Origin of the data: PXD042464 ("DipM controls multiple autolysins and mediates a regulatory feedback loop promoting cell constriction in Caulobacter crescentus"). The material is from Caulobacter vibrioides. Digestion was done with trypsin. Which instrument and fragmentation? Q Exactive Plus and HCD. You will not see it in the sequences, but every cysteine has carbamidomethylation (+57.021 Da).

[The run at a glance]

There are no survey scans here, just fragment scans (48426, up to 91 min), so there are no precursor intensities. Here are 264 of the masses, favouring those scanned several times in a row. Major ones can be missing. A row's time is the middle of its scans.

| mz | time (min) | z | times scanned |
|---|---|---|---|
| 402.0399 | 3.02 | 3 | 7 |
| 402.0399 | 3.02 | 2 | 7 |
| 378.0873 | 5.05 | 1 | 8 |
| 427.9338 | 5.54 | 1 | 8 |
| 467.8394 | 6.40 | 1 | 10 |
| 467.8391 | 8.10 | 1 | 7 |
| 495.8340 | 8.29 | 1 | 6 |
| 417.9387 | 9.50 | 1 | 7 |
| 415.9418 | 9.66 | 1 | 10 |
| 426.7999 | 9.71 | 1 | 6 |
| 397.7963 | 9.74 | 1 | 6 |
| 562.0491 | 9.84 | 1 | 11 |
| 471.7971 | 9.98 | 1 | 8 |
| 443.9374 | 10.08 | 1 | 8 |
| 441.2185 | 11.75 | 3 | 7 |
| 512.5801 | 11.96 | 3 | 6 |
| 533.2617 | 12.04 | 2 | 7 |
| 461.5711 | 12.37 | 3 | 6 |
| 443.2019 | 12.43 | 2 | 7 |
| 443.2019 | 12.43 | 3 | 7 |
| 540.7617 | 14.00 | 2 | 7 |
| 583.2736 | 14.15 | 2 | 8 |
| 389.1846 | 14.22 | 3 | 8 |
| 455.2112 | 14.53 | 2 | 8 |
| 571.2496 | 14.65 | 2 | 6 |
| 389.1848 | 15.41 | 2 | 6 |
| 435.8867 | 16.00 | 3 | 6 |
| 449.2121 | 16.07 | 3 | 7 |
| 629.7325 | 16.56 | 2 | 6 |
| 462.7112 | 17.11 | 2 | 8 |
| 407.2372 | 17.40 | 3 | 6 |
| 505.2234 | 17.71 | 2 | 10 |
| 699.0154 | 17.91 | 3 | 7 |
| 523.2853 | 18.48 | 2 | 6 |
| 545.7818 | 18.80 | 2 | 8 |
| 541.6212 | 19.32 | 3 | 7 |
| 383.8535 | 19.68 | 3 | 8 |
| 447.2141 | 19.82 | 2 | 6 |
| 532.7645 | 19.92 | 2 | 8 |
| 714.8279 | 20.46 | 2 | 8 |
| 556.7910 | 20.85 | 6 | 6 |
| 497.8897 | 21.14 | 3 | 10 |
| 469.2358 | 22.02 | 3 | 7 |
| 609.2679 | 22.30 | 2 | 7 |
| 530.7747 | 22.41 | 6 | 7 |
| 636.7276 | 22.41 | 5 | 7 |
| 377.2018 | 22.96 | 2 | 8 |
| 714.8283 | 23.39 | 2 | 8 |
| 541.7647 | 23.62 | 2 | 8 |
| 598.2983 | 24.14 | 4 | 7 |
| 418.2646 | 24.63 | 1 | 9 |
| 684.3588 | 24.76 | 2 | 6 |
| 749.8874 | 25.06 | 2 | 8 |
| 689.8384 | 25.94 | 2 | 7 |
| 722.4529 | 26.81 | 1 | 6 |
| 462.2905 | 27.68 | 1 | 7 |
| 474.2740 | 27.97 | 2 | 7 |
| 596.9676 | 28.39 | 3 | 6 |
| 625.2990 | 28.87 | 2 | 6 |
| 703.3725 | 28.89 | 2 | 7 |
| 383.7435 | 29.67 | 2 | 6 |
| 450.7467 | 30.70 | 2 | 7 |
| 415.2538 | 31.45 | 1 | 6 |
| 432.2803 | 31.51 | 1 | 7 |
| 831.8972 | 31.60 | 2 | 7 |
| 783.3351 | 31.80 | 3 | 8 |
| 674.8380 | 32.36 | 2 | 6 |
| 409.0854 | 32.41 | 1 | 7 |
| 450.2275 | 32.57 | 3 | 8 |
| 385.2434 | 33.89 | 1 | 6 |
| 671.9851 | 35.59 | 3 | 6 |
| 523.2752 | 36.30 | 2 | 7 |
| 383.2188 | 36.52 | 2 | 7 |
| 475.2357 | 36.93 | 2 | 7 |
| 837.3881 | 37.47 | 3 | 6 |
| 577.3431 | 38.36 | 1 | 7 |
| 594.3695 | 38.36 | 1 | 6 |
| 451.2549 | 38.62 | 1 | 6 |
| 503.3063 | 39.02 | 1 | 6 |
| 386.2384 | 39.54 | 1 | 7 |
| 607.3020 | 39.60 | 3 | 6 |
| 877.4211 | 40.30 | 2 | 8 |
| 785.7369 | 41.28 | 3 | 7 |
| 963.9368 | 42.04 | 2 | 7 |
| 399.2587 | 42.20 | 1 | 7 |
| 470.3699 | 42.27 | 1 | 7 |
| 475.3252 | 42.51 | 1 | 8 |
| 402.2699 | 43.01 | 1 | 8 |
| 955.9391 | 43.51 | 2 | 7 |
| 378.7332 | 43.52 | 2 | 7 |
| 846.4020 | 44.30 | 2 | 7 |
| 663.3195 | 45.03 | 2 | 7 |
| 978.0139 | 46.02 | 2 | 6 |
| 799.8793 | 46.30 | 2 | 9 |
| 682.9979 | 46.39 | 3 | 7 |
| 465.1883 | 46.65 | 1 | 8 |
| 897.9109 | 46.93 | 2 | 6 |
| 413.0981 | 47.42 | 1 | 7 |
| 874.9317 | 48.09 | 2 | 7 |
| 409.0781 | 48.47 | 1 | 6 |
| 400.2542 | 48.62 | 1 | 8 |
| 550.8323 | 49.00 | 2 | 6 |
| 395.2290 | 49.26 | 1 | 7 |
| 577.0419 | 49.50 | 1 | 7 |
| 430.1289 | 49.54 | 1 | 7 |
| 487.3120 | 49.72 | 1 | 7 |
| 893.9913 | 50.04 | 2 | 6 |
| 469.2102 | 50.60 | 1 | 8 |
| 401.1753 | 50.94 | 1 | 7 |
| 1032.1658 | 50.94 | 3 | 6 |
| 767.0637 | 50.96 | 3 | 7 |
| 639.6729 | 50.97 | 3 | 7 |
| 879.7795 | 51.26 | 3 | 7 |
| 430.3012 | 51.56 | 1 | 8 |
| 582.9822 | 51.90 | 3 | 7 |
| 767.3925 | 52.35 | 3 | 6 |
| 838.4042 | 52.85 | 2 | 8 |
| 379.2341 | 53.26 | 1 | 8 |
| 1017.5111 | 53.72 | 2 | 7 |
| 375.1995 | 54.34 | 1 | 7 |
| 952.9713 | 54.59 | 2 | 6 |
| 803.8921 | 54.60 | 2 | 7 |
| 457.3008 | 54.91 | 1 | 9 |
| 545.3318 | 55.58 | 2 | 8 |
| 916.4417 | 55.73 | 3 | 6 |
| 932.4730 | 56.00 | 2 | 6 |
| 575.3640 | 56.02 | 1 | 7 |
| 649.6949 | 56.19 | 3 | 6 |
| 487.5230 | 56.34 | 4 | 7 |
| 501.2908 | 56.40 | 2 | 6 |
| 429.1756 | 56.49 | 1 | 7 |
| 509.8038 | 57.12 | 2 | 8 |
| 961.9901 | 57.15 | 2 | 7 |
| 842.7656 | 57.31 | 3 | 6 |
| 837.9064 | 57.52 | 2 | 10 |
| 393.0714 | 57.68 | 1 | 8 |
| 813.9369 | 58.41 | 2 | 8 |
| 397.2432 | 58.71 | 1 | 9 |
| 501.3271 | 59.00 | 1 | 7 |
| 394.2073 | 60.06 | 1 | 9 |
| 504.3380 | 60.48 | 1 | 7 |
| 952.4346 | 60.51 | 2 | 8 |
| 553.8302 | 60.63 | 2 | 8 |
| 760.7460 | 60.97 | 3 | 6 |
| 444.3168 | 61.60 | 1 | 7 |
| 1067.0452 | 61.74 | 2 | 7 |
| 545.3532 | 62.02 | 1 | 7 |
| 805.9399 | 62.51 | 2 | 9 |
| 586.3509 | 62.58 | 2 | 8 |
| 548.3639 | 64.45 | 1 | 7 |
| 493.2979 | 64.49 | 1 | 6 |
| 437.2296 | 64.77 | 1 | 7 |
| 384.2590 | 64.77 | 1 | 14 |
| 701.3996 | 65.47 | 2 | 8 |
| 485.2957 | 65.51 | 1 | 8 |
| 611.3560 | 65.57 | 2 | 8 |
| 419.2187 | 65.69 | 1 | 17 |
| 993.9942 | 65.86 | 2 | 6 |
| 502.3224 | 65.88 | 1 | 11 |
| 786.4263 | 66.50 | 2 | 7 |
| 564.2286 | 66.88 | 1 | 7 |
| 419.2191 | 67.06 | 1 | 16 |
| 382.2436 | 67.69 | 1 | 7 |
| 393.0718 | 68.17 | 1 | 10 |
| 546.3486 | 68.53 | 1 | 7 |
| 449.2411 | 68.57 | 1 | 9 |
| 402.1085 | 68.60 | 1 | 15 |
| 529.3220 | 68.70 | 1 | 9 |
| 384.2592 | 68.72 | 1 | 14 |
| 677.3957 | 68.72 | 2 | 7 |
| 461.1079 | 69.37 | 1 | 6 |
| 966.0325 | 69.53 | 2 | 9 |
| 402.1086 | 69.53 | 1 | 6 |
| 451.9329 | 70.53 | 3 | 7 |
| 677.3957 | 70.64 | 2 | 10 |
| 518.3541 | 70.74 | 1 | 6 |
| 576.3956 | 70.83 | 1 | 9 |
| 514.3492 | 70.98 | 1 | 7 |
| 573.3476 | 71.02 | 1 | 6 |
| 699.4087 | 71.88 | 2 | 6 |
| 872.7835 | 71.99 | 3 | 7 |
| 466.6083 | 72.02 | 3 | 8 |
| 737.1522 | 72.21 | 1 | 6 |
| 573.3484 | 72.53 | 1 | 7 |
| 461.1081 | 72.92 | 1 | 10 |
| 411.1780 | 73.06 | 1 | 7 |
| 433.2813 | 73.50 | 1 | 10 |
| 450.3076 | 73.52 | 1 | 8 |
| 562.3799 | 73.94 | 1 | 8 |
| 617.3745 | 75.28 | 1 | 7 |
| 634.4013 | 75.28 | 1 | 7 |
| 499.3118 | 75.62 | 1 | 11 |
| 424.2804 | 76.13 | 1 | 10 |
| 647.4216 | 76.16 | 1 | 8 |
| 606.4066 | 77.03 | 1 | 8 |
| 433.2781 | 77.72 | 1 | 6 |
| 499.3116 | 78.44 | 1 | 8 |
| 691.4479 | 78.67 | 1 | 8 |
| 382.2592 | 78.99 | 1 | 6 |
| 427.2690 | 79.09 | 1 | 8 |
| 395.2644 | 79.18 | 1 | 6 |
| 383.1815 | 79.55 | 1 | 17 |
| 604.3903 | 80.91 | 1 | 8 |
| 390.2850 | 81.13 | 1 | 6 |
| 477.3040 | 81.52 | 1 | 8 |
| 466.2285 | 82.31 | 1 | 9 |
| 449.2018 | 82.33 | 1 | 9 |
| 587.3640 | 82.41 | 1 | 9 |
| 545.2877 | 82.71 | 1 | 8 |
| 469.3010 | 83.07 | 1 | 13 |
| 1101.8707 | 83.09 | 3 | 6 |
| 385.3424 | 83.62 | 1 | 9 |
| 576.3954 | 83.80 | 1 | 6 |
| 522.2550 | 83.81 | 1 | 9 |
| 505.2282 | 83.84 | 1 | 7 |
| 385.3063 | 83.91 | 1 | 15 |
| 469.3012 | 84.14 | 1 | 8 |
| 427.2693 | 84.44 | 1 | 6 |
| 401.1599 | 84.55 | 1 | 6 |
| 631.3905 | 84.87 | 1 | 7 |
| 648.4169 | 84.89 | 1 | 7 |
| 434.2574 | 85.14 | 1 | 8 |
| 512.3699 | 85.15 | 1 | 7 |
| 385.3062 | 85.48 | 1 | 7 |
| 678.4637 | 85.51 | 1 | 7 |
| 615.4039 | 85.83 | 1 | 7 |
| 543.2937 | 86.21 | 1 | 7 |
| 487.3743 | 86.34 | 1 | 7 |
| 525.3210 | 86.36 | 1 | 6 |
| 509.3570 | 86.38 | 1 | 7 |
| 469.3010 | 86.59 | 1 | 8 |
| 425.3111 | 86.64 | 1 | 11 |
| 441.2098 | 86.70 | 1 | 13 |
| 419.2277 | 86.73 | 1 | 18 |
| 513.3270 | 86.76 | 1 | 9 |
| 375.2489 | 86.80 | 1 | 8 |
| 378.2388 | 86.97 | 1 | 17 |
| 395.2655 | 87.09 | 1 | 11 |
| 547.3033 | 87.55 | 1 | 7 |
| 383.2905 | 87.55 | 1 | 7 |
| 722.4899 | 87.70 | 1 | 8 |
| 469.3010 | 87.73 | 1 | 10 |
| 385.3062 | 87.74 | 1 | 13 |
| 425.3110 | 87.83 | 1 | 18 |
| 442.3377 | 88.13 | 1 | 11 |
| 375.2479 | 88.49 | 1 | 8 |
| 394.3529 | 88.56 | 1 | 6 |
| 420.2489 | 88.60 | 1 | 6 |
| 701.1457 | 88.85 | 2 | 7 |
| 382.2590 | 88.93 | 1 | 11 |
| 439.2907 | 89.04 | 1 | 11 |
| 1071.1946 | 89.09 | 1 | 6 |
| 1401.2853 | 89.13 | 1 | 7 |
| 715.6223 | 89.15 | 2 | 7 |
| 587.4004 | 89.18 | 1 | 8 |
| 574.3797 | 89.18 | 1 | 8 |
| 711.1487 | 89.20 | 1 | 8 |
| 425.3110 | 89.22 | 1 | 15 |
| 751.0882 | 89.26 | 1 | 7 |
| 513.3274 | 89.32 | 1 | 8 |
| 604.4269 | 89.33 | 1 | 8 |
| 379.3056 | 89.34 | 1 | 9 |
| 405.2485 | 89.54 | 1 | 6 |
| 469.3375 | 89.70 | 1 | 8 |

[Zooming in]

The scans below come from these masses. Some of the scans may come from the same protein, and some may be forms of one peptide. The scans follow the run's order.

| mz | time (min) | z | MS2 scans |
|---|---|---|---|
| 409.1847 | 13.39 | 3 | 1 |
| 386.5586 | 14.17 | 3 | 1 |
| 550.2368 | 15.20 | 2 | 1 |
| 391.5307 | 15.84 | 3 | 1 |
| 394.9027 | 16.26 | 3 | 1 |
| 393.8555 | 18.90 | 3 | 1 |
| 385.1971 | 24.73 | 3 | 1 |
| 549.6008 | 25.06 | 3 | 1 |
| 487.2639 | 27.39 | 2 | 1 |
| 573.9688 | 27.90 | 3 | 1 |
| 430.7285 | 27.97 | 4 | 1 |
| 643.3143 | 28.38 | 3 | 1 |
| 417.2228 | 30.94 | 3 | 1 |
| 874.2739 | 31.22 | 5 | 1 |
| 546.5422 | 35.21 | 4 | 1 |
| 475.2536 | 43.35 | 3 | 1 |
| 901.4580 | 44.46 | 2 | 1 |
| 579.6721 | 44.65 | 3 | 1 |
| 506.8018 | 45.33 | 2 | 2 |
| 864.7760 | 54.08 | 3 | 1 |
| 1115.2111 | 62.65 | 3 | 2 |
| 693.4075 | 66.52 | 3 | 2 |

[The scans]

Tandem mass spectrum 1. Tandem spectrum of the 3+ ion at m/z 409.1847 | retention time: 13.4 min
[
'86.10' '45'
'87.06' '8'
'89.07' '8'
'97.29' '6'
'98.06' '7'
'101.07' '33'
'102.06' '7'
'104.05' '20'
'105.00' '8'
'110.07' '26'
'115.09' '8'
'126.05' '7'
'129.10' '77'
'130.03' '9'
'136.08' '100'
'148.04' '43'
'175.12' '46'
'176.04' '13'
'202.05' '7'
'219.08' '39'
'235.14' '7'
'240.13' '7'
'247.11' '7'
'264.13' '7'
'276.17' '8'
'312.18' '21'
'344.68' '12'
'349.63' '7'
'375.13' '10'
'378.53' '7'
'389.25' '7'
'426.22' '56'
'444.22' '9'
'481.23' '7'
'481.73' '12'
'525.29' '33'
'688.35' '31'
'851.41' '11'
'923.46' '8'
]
Annotated peaks: nothing assigned
Possible identities: unidentified

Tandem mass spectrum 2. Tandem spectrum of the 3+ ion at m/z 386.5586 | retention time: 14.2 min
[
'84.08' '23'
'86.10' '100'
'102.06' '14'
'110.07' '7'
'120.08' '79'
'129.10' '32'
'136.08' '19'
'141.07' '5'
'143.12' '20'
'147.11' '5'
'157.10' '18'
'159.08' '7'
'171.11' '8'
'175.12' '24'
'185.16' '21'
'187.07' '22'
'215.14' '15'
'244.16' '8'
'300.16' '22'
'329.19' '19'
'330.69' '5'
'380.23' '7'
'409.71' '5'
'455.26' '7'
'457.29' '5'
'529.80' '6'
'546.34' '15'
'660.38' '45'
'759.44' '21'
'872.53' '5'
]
Annotated peaks:
mz,ion
175.12,y1+
546.34,y5+
660.38,y6+
330.69,y6++
759.44,y7+
380.23,y7++
872.53,y8+
529.80,y10++
157.10,b2+
129.10,a2+
159.08,int(GE-CO)
187.07,int(GE)
300.16,int(GEI)
84.08,K-NH3 immonium
86.10,L/I immonium
102.06,E immonium
Possible identities:
* VGEIVNGSVKR | confident

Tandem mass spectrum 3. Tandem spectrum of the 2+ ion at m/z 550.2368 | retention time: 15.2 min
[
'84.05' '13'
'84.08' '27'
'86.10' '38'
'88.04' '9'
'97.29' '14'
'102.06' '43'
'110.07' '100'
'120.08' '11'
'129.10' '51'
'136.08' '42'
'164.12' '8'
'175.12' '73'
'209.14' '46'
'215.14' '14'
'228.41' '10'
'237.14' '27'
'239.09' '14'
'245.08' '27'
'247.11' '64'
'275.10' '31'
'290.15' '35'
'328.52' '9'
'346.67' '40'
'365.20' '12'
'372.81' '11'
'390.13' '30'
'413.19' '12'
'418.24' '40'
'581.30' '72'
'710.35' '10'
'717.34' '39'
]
Annotated peaks:
mz,ion
175.12,y1+
290.15,y2+
418.24,y3+
581.30,y4+
710.35,y5+
413.19,y6++
275.10,b2+
390.13,b3+
346.67,y5-H2O++
84.05,a1+
247.11,a2+
245.08,int(DE)
84.08,K-NH3 immonium
88.04,D immonium
102.06,E immonium
136.08,Y immonium
Possible identities:
* (pyro)-QYDEYKDR | confident

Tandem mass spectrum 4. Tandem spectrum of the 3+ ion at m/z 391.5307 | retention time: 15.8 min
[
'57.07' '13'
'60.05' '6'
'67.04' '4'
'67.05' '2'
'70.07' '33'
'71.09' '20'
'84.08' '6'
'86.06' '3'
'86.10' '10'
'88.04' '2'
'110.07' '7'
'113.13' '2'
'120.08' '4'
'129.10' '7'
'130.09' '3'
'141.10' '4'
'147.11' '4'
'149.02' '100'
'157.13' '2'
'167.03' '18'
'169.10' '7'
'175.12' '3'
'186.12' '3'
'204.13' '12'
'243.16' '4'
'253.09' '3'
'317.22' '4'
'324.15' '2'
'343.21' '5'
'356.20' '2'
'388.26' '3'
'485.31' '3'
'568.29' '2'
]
Annotated peaks:
mz,ion
175.12,y1+
343.21,y3+
356.20,b3+
568.29,b5+
70.07,P immonium
88.04,D immonium
120.08,F immonium
Possible identities:
* ARQPDFDPAR | fairly confident

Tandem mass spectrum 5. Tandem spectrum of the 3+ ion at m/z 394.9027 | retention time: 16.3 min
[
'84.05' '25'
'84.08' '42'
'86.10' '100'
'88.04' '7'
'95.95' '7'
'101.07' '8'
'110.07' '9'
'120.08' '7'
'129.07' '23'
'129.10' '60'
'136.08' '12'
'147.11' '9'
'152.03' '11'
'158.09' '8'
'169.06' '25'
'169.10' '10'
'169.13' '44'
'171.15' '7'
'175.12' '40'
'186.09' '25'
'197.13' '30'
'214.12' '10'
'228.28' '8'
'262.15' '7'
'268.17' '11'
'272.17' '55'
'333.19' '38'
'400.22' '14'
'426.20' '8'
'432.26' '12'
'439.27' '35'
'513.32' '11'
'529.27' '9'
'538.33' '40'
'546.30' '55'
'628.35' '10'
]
Annotated peaks:
mz,ion
175.12,y1+
262.15,y2+
333.19,y3+
432.26,y4+
546.30,y5+
439.27,b5+
538.33,b6+
158.09,y1-NH3+
529.27,y5-NH3+
628.35,y6-NH3+
268.17,int(PAV)
84.08,K-NH3 immonium
Possible identities:
* KAAPAVVNVASR | confident

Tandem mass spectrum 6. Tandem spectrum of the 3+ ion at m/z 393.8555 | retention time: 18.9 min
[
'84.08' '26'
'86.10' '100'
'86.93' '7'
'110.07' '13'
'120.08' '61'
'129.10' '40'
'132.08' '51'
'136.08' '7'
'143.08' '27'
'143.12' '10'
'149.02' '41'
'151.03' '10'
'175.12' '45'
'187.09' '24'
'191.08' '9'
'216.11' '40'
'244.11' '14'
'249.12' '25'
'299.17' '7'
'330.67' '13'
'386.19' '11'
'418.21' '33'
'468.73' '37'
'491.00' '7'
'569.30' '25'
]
Annotated peaks:
mz,ion
175.12,y1+
418.21,y4+
330.67,y6++
468.73,y8++
244.11,b2+
216.11,a2+
84.08,K-NH3 immonium
120.08,F immonium
Possible identities:
* GWFENKGGER | fairly confident

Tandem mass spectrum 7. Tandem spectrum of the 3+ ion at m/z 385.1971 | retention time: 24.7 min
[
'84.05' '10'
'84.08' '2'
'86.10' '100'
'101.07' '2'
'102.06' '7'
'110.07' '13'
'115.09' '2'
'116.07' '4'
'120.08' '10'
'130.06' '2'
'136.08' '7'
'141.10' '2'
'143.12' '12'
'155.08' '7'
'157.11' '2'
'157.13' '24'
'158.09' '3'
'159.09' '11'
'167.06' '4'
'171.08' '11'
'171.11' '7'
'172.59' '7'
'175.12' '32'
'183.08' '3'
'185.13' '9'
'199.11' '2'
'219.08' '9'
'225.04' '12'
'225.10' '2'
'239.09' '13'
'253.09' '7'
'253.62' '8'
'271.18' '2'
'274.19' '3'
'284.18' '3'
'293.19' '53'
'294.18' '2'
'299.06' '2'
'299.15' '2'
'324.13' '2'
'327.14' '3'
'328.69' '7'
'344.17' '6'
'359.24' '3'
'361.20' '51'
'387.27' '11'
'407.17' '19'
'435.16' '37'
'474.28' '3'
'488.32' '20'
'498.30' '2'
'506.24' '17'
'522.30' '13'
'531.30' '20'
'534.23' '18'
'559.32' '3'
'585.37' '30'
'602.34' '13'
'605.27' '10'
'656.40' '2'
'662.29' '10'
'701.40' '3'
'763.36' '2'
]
Annotated peaks:
mz,ion
175.12,y1+
361.20,y2+
474.28,y3+
531.30,y4+
602.34,y5+
701.40,y6+
157.11,y1-H2O+
158.09,y1-NH3+
344.17,y2-NH3+
172.59,y2-NH3++
183.08,b2-H2O+
435.16,b4-H2O+
534.23,b5-H2O+
605.27,b6-H2O+
662.29,b7-H2O+
102.06,a1+
143.12,int(VA-CO)
171.11,int(VA)
225.10,int(DH-CO)
253.09,int(DH)
324.13,int(ADH)
84.05,E-H2O immonium
86.10,L/I immonium
110.07,H immonium
159.09,W immonium
Possible identities:
* EADHVAGIWR | confident
Likely also present: LAPTLVR/2 at m/z 385.25, with b2+ 185.13, y2+ 274.19, y3+ 387.27, y4+ 488.32, y5+ 585.37, y6+ 656.40

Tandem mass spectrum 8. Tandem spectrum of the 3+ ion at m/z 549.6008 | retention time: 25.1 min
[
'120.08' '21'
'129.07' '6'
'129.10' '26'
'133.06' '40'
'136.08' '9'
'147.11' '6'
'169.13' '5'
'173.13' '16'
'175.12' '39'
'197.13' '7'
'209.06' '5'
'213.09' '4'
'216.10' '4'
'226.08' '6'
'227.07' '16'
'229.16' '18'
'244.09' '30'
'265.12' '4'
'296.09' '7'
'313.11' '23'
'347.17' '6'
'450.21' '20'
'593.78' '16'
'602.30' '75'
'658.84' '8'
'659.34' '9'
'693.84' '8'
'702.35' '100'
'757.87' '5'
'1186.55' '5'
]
Annotated peaks:
mz,ion
175.12,y1+
347.17,y3+
602.30,y10++
658.84,y11++
702.35,y12++
244.09,b2+
1186.55,y10-NH3+
593.78,y10-NH3++
693.84,y12-NH3++
757.87,y13-NH3++
226.08,b2-H2O+
227.07,b2-NH3+
313.11,b3-H2O+
216.10,a2+
120.08,F immonium
659.34,y11++ isotope
Possible identities:
* DQSIPRENFNVGDR | fairly confident

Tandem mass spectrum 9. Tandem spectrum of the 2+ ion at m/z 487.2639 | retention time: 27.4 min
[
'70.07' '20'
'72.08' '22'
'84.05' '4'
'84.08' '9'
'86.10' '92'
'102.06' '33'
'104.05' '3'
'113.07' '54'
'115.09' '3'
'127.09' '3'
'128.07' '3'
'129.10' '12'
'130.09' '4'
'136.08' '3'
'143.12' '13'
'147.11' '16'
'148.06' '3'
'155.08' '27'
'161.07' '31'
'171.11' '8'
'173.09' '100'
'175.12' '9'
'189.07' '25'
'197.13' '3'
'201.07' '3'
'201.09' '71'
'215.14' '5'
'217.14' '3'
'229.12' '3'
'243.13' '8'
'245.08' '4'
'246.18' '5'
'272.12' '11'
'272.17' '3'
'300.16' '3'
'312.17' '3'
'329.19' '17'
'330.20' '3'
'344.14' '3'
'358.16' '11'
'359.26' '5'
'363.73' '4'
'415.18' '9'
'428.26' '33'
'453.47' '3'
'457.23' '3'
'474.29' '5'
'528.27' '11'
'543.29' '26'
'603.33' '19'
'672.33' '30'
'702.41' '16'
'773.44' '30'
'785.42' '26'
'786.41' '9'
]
Annotated peaks:
mz,ion
147.11,y1+
246.18,y2+
359.26,y3+
474.29,y4+
603.33,y5+
702.41,y6+
773.44,y7+
201.09,b2+
272.12,b3+
129.10,y1-H2O+
130.09,y1-NH3+
173.09,a2+
143.12,int(AV-CO)
171.11,int(AV)
229.12,int(VE)
245.08,int(ED)
300.16,int(EAV)
344.14,int(VED)
358.16,int(EDL)
415.18,int(AVED)
457.23,int(VEDL)
72.08,V immonium
84.05,E-H2O immonium
84.08,K-NH3 immonium
86.10,L/I immonium
102.06,E immonium
Possible identities:
* AEAVEDLVK | confident
Likely also present: GMLEDVGPR/2 at m/z 487.24, with y1+ 175.12, b2+ 189.07, y2+ 272.17, y3+ 329.19, y4+ 428.26, y5+ 543.29, y6+ 672.33, y7+ 785.42

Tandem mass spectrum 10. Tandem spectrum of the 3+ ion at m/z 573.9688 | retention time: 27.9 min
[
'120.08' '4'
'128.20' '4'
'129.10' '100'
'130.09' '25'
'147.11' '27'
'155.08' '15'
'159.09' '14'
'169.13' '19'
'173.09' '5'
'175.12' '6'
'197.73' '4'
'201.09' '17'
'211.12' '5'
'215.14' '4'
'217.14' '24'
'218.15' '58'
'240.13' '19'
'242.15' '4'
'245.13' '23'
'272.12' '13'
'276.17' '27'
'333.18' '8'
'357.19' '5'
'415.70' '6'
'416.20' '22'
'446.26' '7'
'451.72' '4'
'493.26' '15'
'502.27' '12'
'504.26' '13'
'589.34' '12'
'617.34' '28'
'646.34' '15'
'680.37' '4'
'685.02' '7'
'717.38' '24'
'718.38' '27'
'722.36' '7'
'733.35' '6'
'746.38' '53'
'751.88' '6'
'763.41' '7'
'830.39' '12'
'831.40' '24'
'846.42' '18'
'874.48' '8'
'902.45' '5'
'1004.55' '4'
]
Annotated peaks:
mz,ion
147.11,y1+
218.15,y2+
333.18,y3+
446.26,y4+
646.34,y6+
717.38,y7+
846.42,y8+
357.19,b3+
504.26,b4+
617.34,b5+
746.38,b6+
874.48,b7+
502.27,b8++
751.88,b13++
129.10,y1-H2O+
130.09,y1-NH3+
211.12,b2-NH3+
493.26,b8-H2O++
589.34,a5+
173.09,int(EA-CO)
201.09,int(EA)
272.12,int(EAA)
120.08,F immonium
Possible identities:
* AREFLEKEAAELDAK | confident

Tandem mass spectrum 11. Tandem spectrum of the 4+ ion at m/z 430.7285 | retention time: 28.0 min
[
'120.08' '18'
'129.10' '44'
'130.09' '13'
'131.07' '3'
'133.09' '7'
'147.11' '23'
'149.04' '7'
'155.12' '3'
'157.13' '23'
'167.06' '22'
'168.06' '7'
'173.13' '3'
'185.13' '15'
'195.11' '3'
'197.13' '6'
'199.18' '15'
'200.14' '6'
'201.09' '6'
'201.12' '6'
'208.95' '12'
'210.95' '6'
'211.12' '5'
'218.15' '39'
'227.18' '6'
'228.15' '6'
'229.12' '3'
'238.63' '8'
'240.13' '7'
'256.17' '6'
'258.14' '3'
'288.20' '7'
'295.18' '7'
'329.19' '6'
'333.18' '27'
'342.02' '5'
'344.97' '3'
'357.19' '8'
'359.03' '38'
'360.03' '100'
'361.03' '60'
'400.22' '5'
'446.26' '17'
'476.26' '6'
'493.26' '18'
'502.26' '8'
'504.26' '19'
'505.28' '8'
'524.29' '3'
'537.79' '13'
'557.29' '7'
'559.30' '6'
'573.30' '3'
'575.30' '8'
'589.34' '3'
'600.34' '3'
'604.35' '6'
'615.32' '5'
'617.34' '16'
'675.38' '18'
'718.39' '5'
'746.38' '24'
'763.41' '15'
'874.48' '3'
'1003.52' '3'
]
The same neutral mass as scan 10, in a different charge state and at about the same time. The peaks in common include scan 10's b5+, b6+, b7+, b8++, y1+, y2+, y3+ and y4+.
Annotated peaks:
mz,ion
147.11,y1+
218.15,y2+
333.18,y3+
446.26,y4+
575.30,y5+
228.15,b2+
357.19,b3+
504.26,b4+
617.34,b5+
746.38,b6+
874.48,b7+
1003.52,b8+
502.26,b8++
537.79,b9++
573.30,b10++
129.10,y1-H2O+
130.09,y1-NH3+
200.14,y2-H2O+
201.12,y2-NH3+
557.29,y5-H2O+
211.12,b2-NH3+
493.26,b8-H2O++
329.19,a3+
476.26,a4+
589.34,a5+
718.39,a6+
400.22,int(KEAA)
120.08,F immonium
Possible identities:
* AREFLEKEAAELDAK | confident

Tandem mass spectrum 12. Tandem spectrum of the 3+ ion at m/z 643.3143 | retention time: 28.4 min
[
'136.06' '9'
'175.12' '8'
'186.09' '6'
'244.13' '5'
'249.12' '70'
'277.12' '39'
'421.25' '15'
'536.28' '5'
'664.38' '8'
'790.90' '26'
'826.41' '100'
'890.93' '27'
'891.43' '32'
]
Annotated peaks:
mz,ion
175.12,y1+
421.25,y3+
536.28,y4+
664.38,y5+
790.90,y13++
826.41,y14++
890.93,y15++
277.12,b2+
249.12,a2+
244.13,int(DK)
891.43,y15++ isotope
Possible identities:
* FEAGQRPESFDKDFVR | fairly confident

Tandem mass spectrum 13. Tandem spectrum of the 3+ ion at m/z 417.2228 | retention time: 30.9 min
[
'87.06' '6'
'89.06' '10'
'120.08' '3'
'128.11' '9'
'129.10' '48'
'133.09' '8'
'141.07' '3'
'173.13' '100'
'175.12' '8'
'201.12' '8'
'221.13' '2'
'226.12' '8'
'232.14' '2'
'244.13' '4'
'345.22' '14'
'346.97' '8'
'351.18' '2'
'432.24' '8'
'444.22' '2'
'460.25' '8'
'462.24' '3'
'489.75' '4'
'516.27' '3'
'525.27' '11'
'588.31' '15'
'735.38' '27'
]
Annotated peaks:
mz,ion
175.12,y1+
232.14,y2+
345.22,y3+
460.25,y4+
588.31,y5+
735.38,y6+
432.24,y7++
489.75,y8++
525.27,y9++
201.12,b2+
516.27,y9-H2O++
173.13,a2+
244.13,int(DK)
462.24,int(ADKF)
120.08,F immonium
Possible identities:
* SIADKFQDLGR | confident

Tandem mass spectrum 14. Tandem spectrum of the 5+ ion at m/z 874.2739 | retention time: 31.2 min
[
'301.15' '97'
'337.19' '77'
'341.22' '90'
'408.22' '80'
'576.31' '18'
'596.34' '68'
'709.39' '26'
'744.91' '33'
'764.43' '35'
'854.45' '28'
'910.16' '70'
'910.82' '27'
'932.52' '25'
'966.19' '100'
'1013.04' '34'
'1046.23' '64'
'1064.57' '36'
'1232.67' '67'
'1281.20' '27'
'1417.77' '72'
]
Annotated peaks: nothing assigned
Possible identities: no reliable match

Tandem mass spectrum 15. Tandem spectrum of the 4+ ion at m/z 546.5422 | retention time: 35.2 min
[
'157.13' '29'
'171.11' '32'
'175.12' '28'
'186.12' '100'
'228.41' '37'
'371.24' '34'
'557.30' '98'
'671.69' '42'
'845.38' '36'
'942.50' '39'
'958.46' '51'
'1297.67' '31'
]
Annotated peaks:
mz,ion
175.12,y1+
371.24,y3+
186.12,y3++
557.30,y5+
942.50,y9+
671.69,y18+++
171.11,b2+
Possible identities:
* GIVVMRDDEIIAEGKGEPVR | fairly confident

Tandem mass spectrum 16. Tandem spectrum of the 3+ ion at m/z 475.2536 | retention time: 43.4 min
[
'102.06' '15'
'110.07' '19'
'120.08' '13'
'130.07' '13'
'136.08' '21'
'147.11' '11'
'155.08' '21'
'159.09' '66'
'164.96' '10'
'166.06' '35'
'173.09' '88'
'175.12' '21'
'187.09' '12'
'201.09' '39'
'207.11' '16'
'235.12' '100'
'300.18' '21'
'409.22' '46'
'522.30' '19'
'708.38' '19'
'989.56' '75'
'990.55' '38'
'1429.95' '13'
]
Annotated peaks:
mz,ion
175.12,y1+
409.22,y3+
522.30,y4+
708.38,y5+
989.56,y8+
201.09,b2+
173.09,a2+
235.12,int(PH)
102.06,E immonium
110.07,H immonium
136.08,Y immonium
159.09,W immonium
Possible identities:
* AEPHPALWLAYR | confident

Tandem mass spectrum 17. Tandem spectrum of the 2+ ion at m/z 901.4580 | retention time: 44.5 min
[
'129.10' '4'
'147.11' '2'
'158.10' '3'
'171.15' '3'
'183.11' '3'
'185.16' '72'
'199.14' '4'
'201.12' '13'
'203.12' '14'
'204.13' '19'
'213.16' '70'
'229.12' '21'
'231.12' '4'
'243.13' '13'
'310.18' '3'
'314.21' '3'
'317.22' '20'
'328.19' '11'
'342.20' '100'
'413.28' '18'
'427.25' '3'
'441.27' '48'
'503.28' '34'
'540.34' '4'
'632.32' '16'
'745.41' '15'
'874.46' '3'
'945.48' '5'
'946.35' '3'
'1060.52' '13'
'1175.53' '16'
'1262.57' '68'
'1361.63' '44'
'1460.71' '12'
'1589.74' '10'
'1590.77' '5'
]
Annotated peaks:
mz,ion
147.11,y1+
204.13,y2+
317.22,y3+
503.28,y5+
632.32,y6+
745.41,y7+
874.46,y8+
945.48,y9+
1060.52,y10+
1175.53,y11+
1262.57,y12+
1361.63,y13+
1460.71,y14+
1589.74,y15+
213.16,b2+
342.20,b3+
441.27,b4+
540.34,b5+
129.10,y1-H2O+
185.16,a2+
314.21,a3+
413.28,a4+
171.15,int(VV-CO)
199.14,int(VV)
201.12,int(EV-CO)
229.12,int(EV)
243.13,int(IE)
310.18,int(EVV-H2O)
328.19,int(EVV)
Possible identities:
* VIEVVSDDAELEGEIGK | confident

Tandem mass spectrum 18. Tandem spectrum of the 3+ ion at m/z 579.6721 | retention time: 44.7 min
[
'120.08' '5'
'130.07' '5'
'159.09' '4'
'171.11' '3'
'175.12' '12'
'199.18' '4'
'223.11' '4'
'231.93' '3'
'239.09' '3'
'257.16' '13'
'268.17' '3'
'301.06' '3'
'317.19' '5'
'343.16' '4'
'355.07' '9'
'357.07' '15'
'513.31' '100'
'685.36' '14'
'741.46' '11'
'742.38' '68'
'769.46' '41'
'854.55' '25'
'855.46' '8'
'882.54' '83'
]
Annotated peaks:
mz,ion
175.12,y1+
317.19,y3+
513.31,y5+
257.16,y5++
685.36,y7+
742.38,y8+
855.46,y9+
769.46,b7+
882.54,b8+
199.18,a2+
741.46,a7+
854.55,a8+
171.11,int(IG)
268.17,int(PVA)
343.16,int(IGGD)
Possible identities:
* LLRVESALIGGDPVAAR | fairly confident

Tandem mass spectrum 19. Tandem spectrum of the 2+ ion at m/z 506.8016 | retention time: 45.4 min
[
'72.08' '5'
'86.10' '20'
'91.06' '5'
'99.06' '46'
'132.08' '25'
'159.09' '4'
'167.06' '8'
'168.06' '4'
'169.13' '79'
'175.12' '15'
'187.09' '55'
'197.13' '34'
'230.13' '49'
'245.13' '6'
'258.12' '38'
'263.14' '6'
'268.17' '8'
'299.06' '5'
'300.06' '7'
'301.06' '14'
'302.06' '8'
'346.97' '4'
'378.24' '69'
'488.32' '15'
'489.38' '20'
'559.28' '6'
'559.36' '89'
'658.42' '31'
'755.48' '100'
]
Annotated peaks:
mz,ion
175.12,y1+
488.32,y4+
559.36,y5+
658.42,y6+
755.48,y7+
378.24,y7++
258.12,b2+
230.13,a2+
169.13,int(PV-CO)
197.13,int(PV)
268.17,int(PVA)
72.08,V immonium
86.10,L/I immonium
159.09,W immonium
Possible identities:
* AWPVATIVR | confident

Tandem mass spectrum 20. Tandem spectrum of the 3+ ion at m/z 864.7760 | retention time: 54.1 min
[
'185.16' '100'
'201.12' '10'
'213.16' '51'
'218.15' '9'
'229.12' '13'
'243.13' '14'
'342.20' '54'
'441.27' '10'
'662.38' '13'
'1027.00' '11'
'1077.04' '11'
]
Against scan 17, this peptide measures about 790.40 Da heavier. The peaks in common include that scan's b2+, b3+ and b4+.
Annotated peaks:
mz,ion
218.15,y2+
1027.00,y19++
213.16,b2+
342.20,b3+
441.27,b4+
201.12,y2-NH3+
185.16,a2+
243.13,int(IE)
Possible identities:
* VIEVVSDDAELEGEIGKM(ox)PFSIAK | fairly confident

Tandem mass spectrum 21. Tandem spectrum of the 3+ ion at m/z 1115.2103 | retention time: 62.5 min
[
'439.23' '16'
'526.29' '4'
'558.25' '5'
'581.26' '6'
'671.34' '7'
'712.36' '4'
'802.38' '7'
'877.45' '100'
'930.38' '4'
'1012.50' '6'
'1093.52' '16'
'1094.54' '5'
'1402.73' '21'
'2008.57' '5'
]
Annotated peaks:
mz,ion
877.45,y9+
439.23,y9++
1093.52,y11+
1402.73,y14+
558.25,b7+
671.34,b8+
802.38,b9+
1012.50,b11+
526.29,int(PLVTD)
Possible identities:
* AAETGGALMPIPDDPGVYDAPLVTDPPEGGPAPR | tentative

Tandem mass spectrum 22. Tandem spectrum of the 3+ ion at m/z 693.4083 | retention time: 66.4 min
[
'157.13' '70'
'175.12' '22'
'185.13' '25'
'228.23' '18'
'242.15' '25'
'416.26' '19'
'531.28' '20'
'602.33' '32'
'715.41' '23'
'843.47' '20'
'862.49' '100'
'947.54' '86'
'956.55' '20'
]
Annotated peaks:
mz,ion
175.12,y1+
416.26,y4+
531.28,y5+
602.33,y6+
715.41,y7+
843.47,y8+
956.55,y9+
862.49,y16++
947.54,y18++
185.13,b2+
242.15,b3+
157.13,a2+
Possible identities:
* AIGIAANRLELLQIADAVAR | confident

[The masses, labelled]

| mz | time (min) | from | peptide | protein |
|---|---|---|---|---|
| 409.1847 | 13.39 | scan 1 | unknown | - |
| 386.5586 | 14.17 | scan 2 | VGEIVNGSVKR | nusA |
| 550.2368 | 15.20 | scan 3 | (pyro)-QYDEYKDR | nusA |
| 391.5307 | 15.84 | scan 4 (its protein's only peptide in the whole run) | ARQPDFDPAR | Tim44-like domain protein (A0A0H3CE89) (rests on one peptide) |
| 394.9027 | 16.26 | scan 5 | KAAPAVVNVASR | DegP/HtrA-family serine protease (A0A0H3C696) |
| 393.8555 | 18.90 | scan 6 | GWFENKGGER | nusA |
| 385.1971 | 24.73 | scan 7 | EADHVAGIWR | Dihydroorotase (A0A0H3C5S1) |
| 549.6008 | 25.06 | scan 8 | DQSIPRENFNVGDR | nusA |
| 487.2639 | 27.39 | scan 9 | AEAVEDLVK | Conserved hypothetical secreted protein (A0A0H3CD68) |
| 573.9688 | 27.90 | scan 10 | AREFLEKEAAELDAK | nusA |
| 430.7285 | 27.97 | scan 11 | AREFLEKEAAELDAK | nusA |
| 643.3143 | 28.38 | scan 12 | FEAGQRPESFDKDFVR | purC2 |
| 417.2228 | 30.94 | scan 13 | SIADKFQDLGR | engB |
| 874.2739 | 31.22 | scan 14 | unknown | - |
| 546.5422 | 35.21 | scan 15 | GIVVMRDDEIIAEGKGEPVR | Dihydroorotase (A0A0H3C5S1) |
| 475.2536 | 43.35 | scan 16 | AEPHPALWLAYR | HemY domain membrane protein (A0A0H3C3P8) |
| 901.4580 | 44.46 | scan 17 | VIEVVSDDAELEGEIGK | nusA |
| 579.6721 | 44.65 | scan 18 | LLRVESALIGGDPVAAR | HemY domain membrane protein (A0A0H3C3P8) |
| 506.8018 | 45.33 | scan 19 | AWPVATIVR | Dihydroorotase (A0A0H3C5S1) |
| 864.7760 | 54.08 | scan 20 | VIEVVSDDAELEGEIGKM(ox)PFSIAK | nusA |
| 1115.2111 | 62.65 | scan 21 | AAETGGALMPIPDDPGVYDAPLVTDPPEGGPAPR (uncertain) | HemY domain membrane protein (A0A0H3C3P8), if the peptide is right |
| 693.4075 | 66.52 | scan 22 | AIGIAANRLELLQIADAVAR | nusA |

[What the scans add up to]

- Scans 2, 3, 6, 8, 10, 11, 17, 20 and 22: 8 peptides of Transcription termination/antitermination protein NusA (nusA, A0A0H3C3M7). These scans cover residues 2-21, 68-91, 136-154, 174-187, 419-433 and 478-487 of its 548 residues.
- Scans 7, 15 and 19: 3 peptides of Dihydroorotase (CCNA_00392, A0A0H3C5S1). These scans cover residues 283-292 and 409-437 of its 444 residues.
- Scans 16 and 18: 2 peptides of HemY domain membrane protein (CCNA_00073, A0A0H3C3P8). These scans cover residues 295-306 and 336-352 of its 511 residues. Scan 21 may belong here too.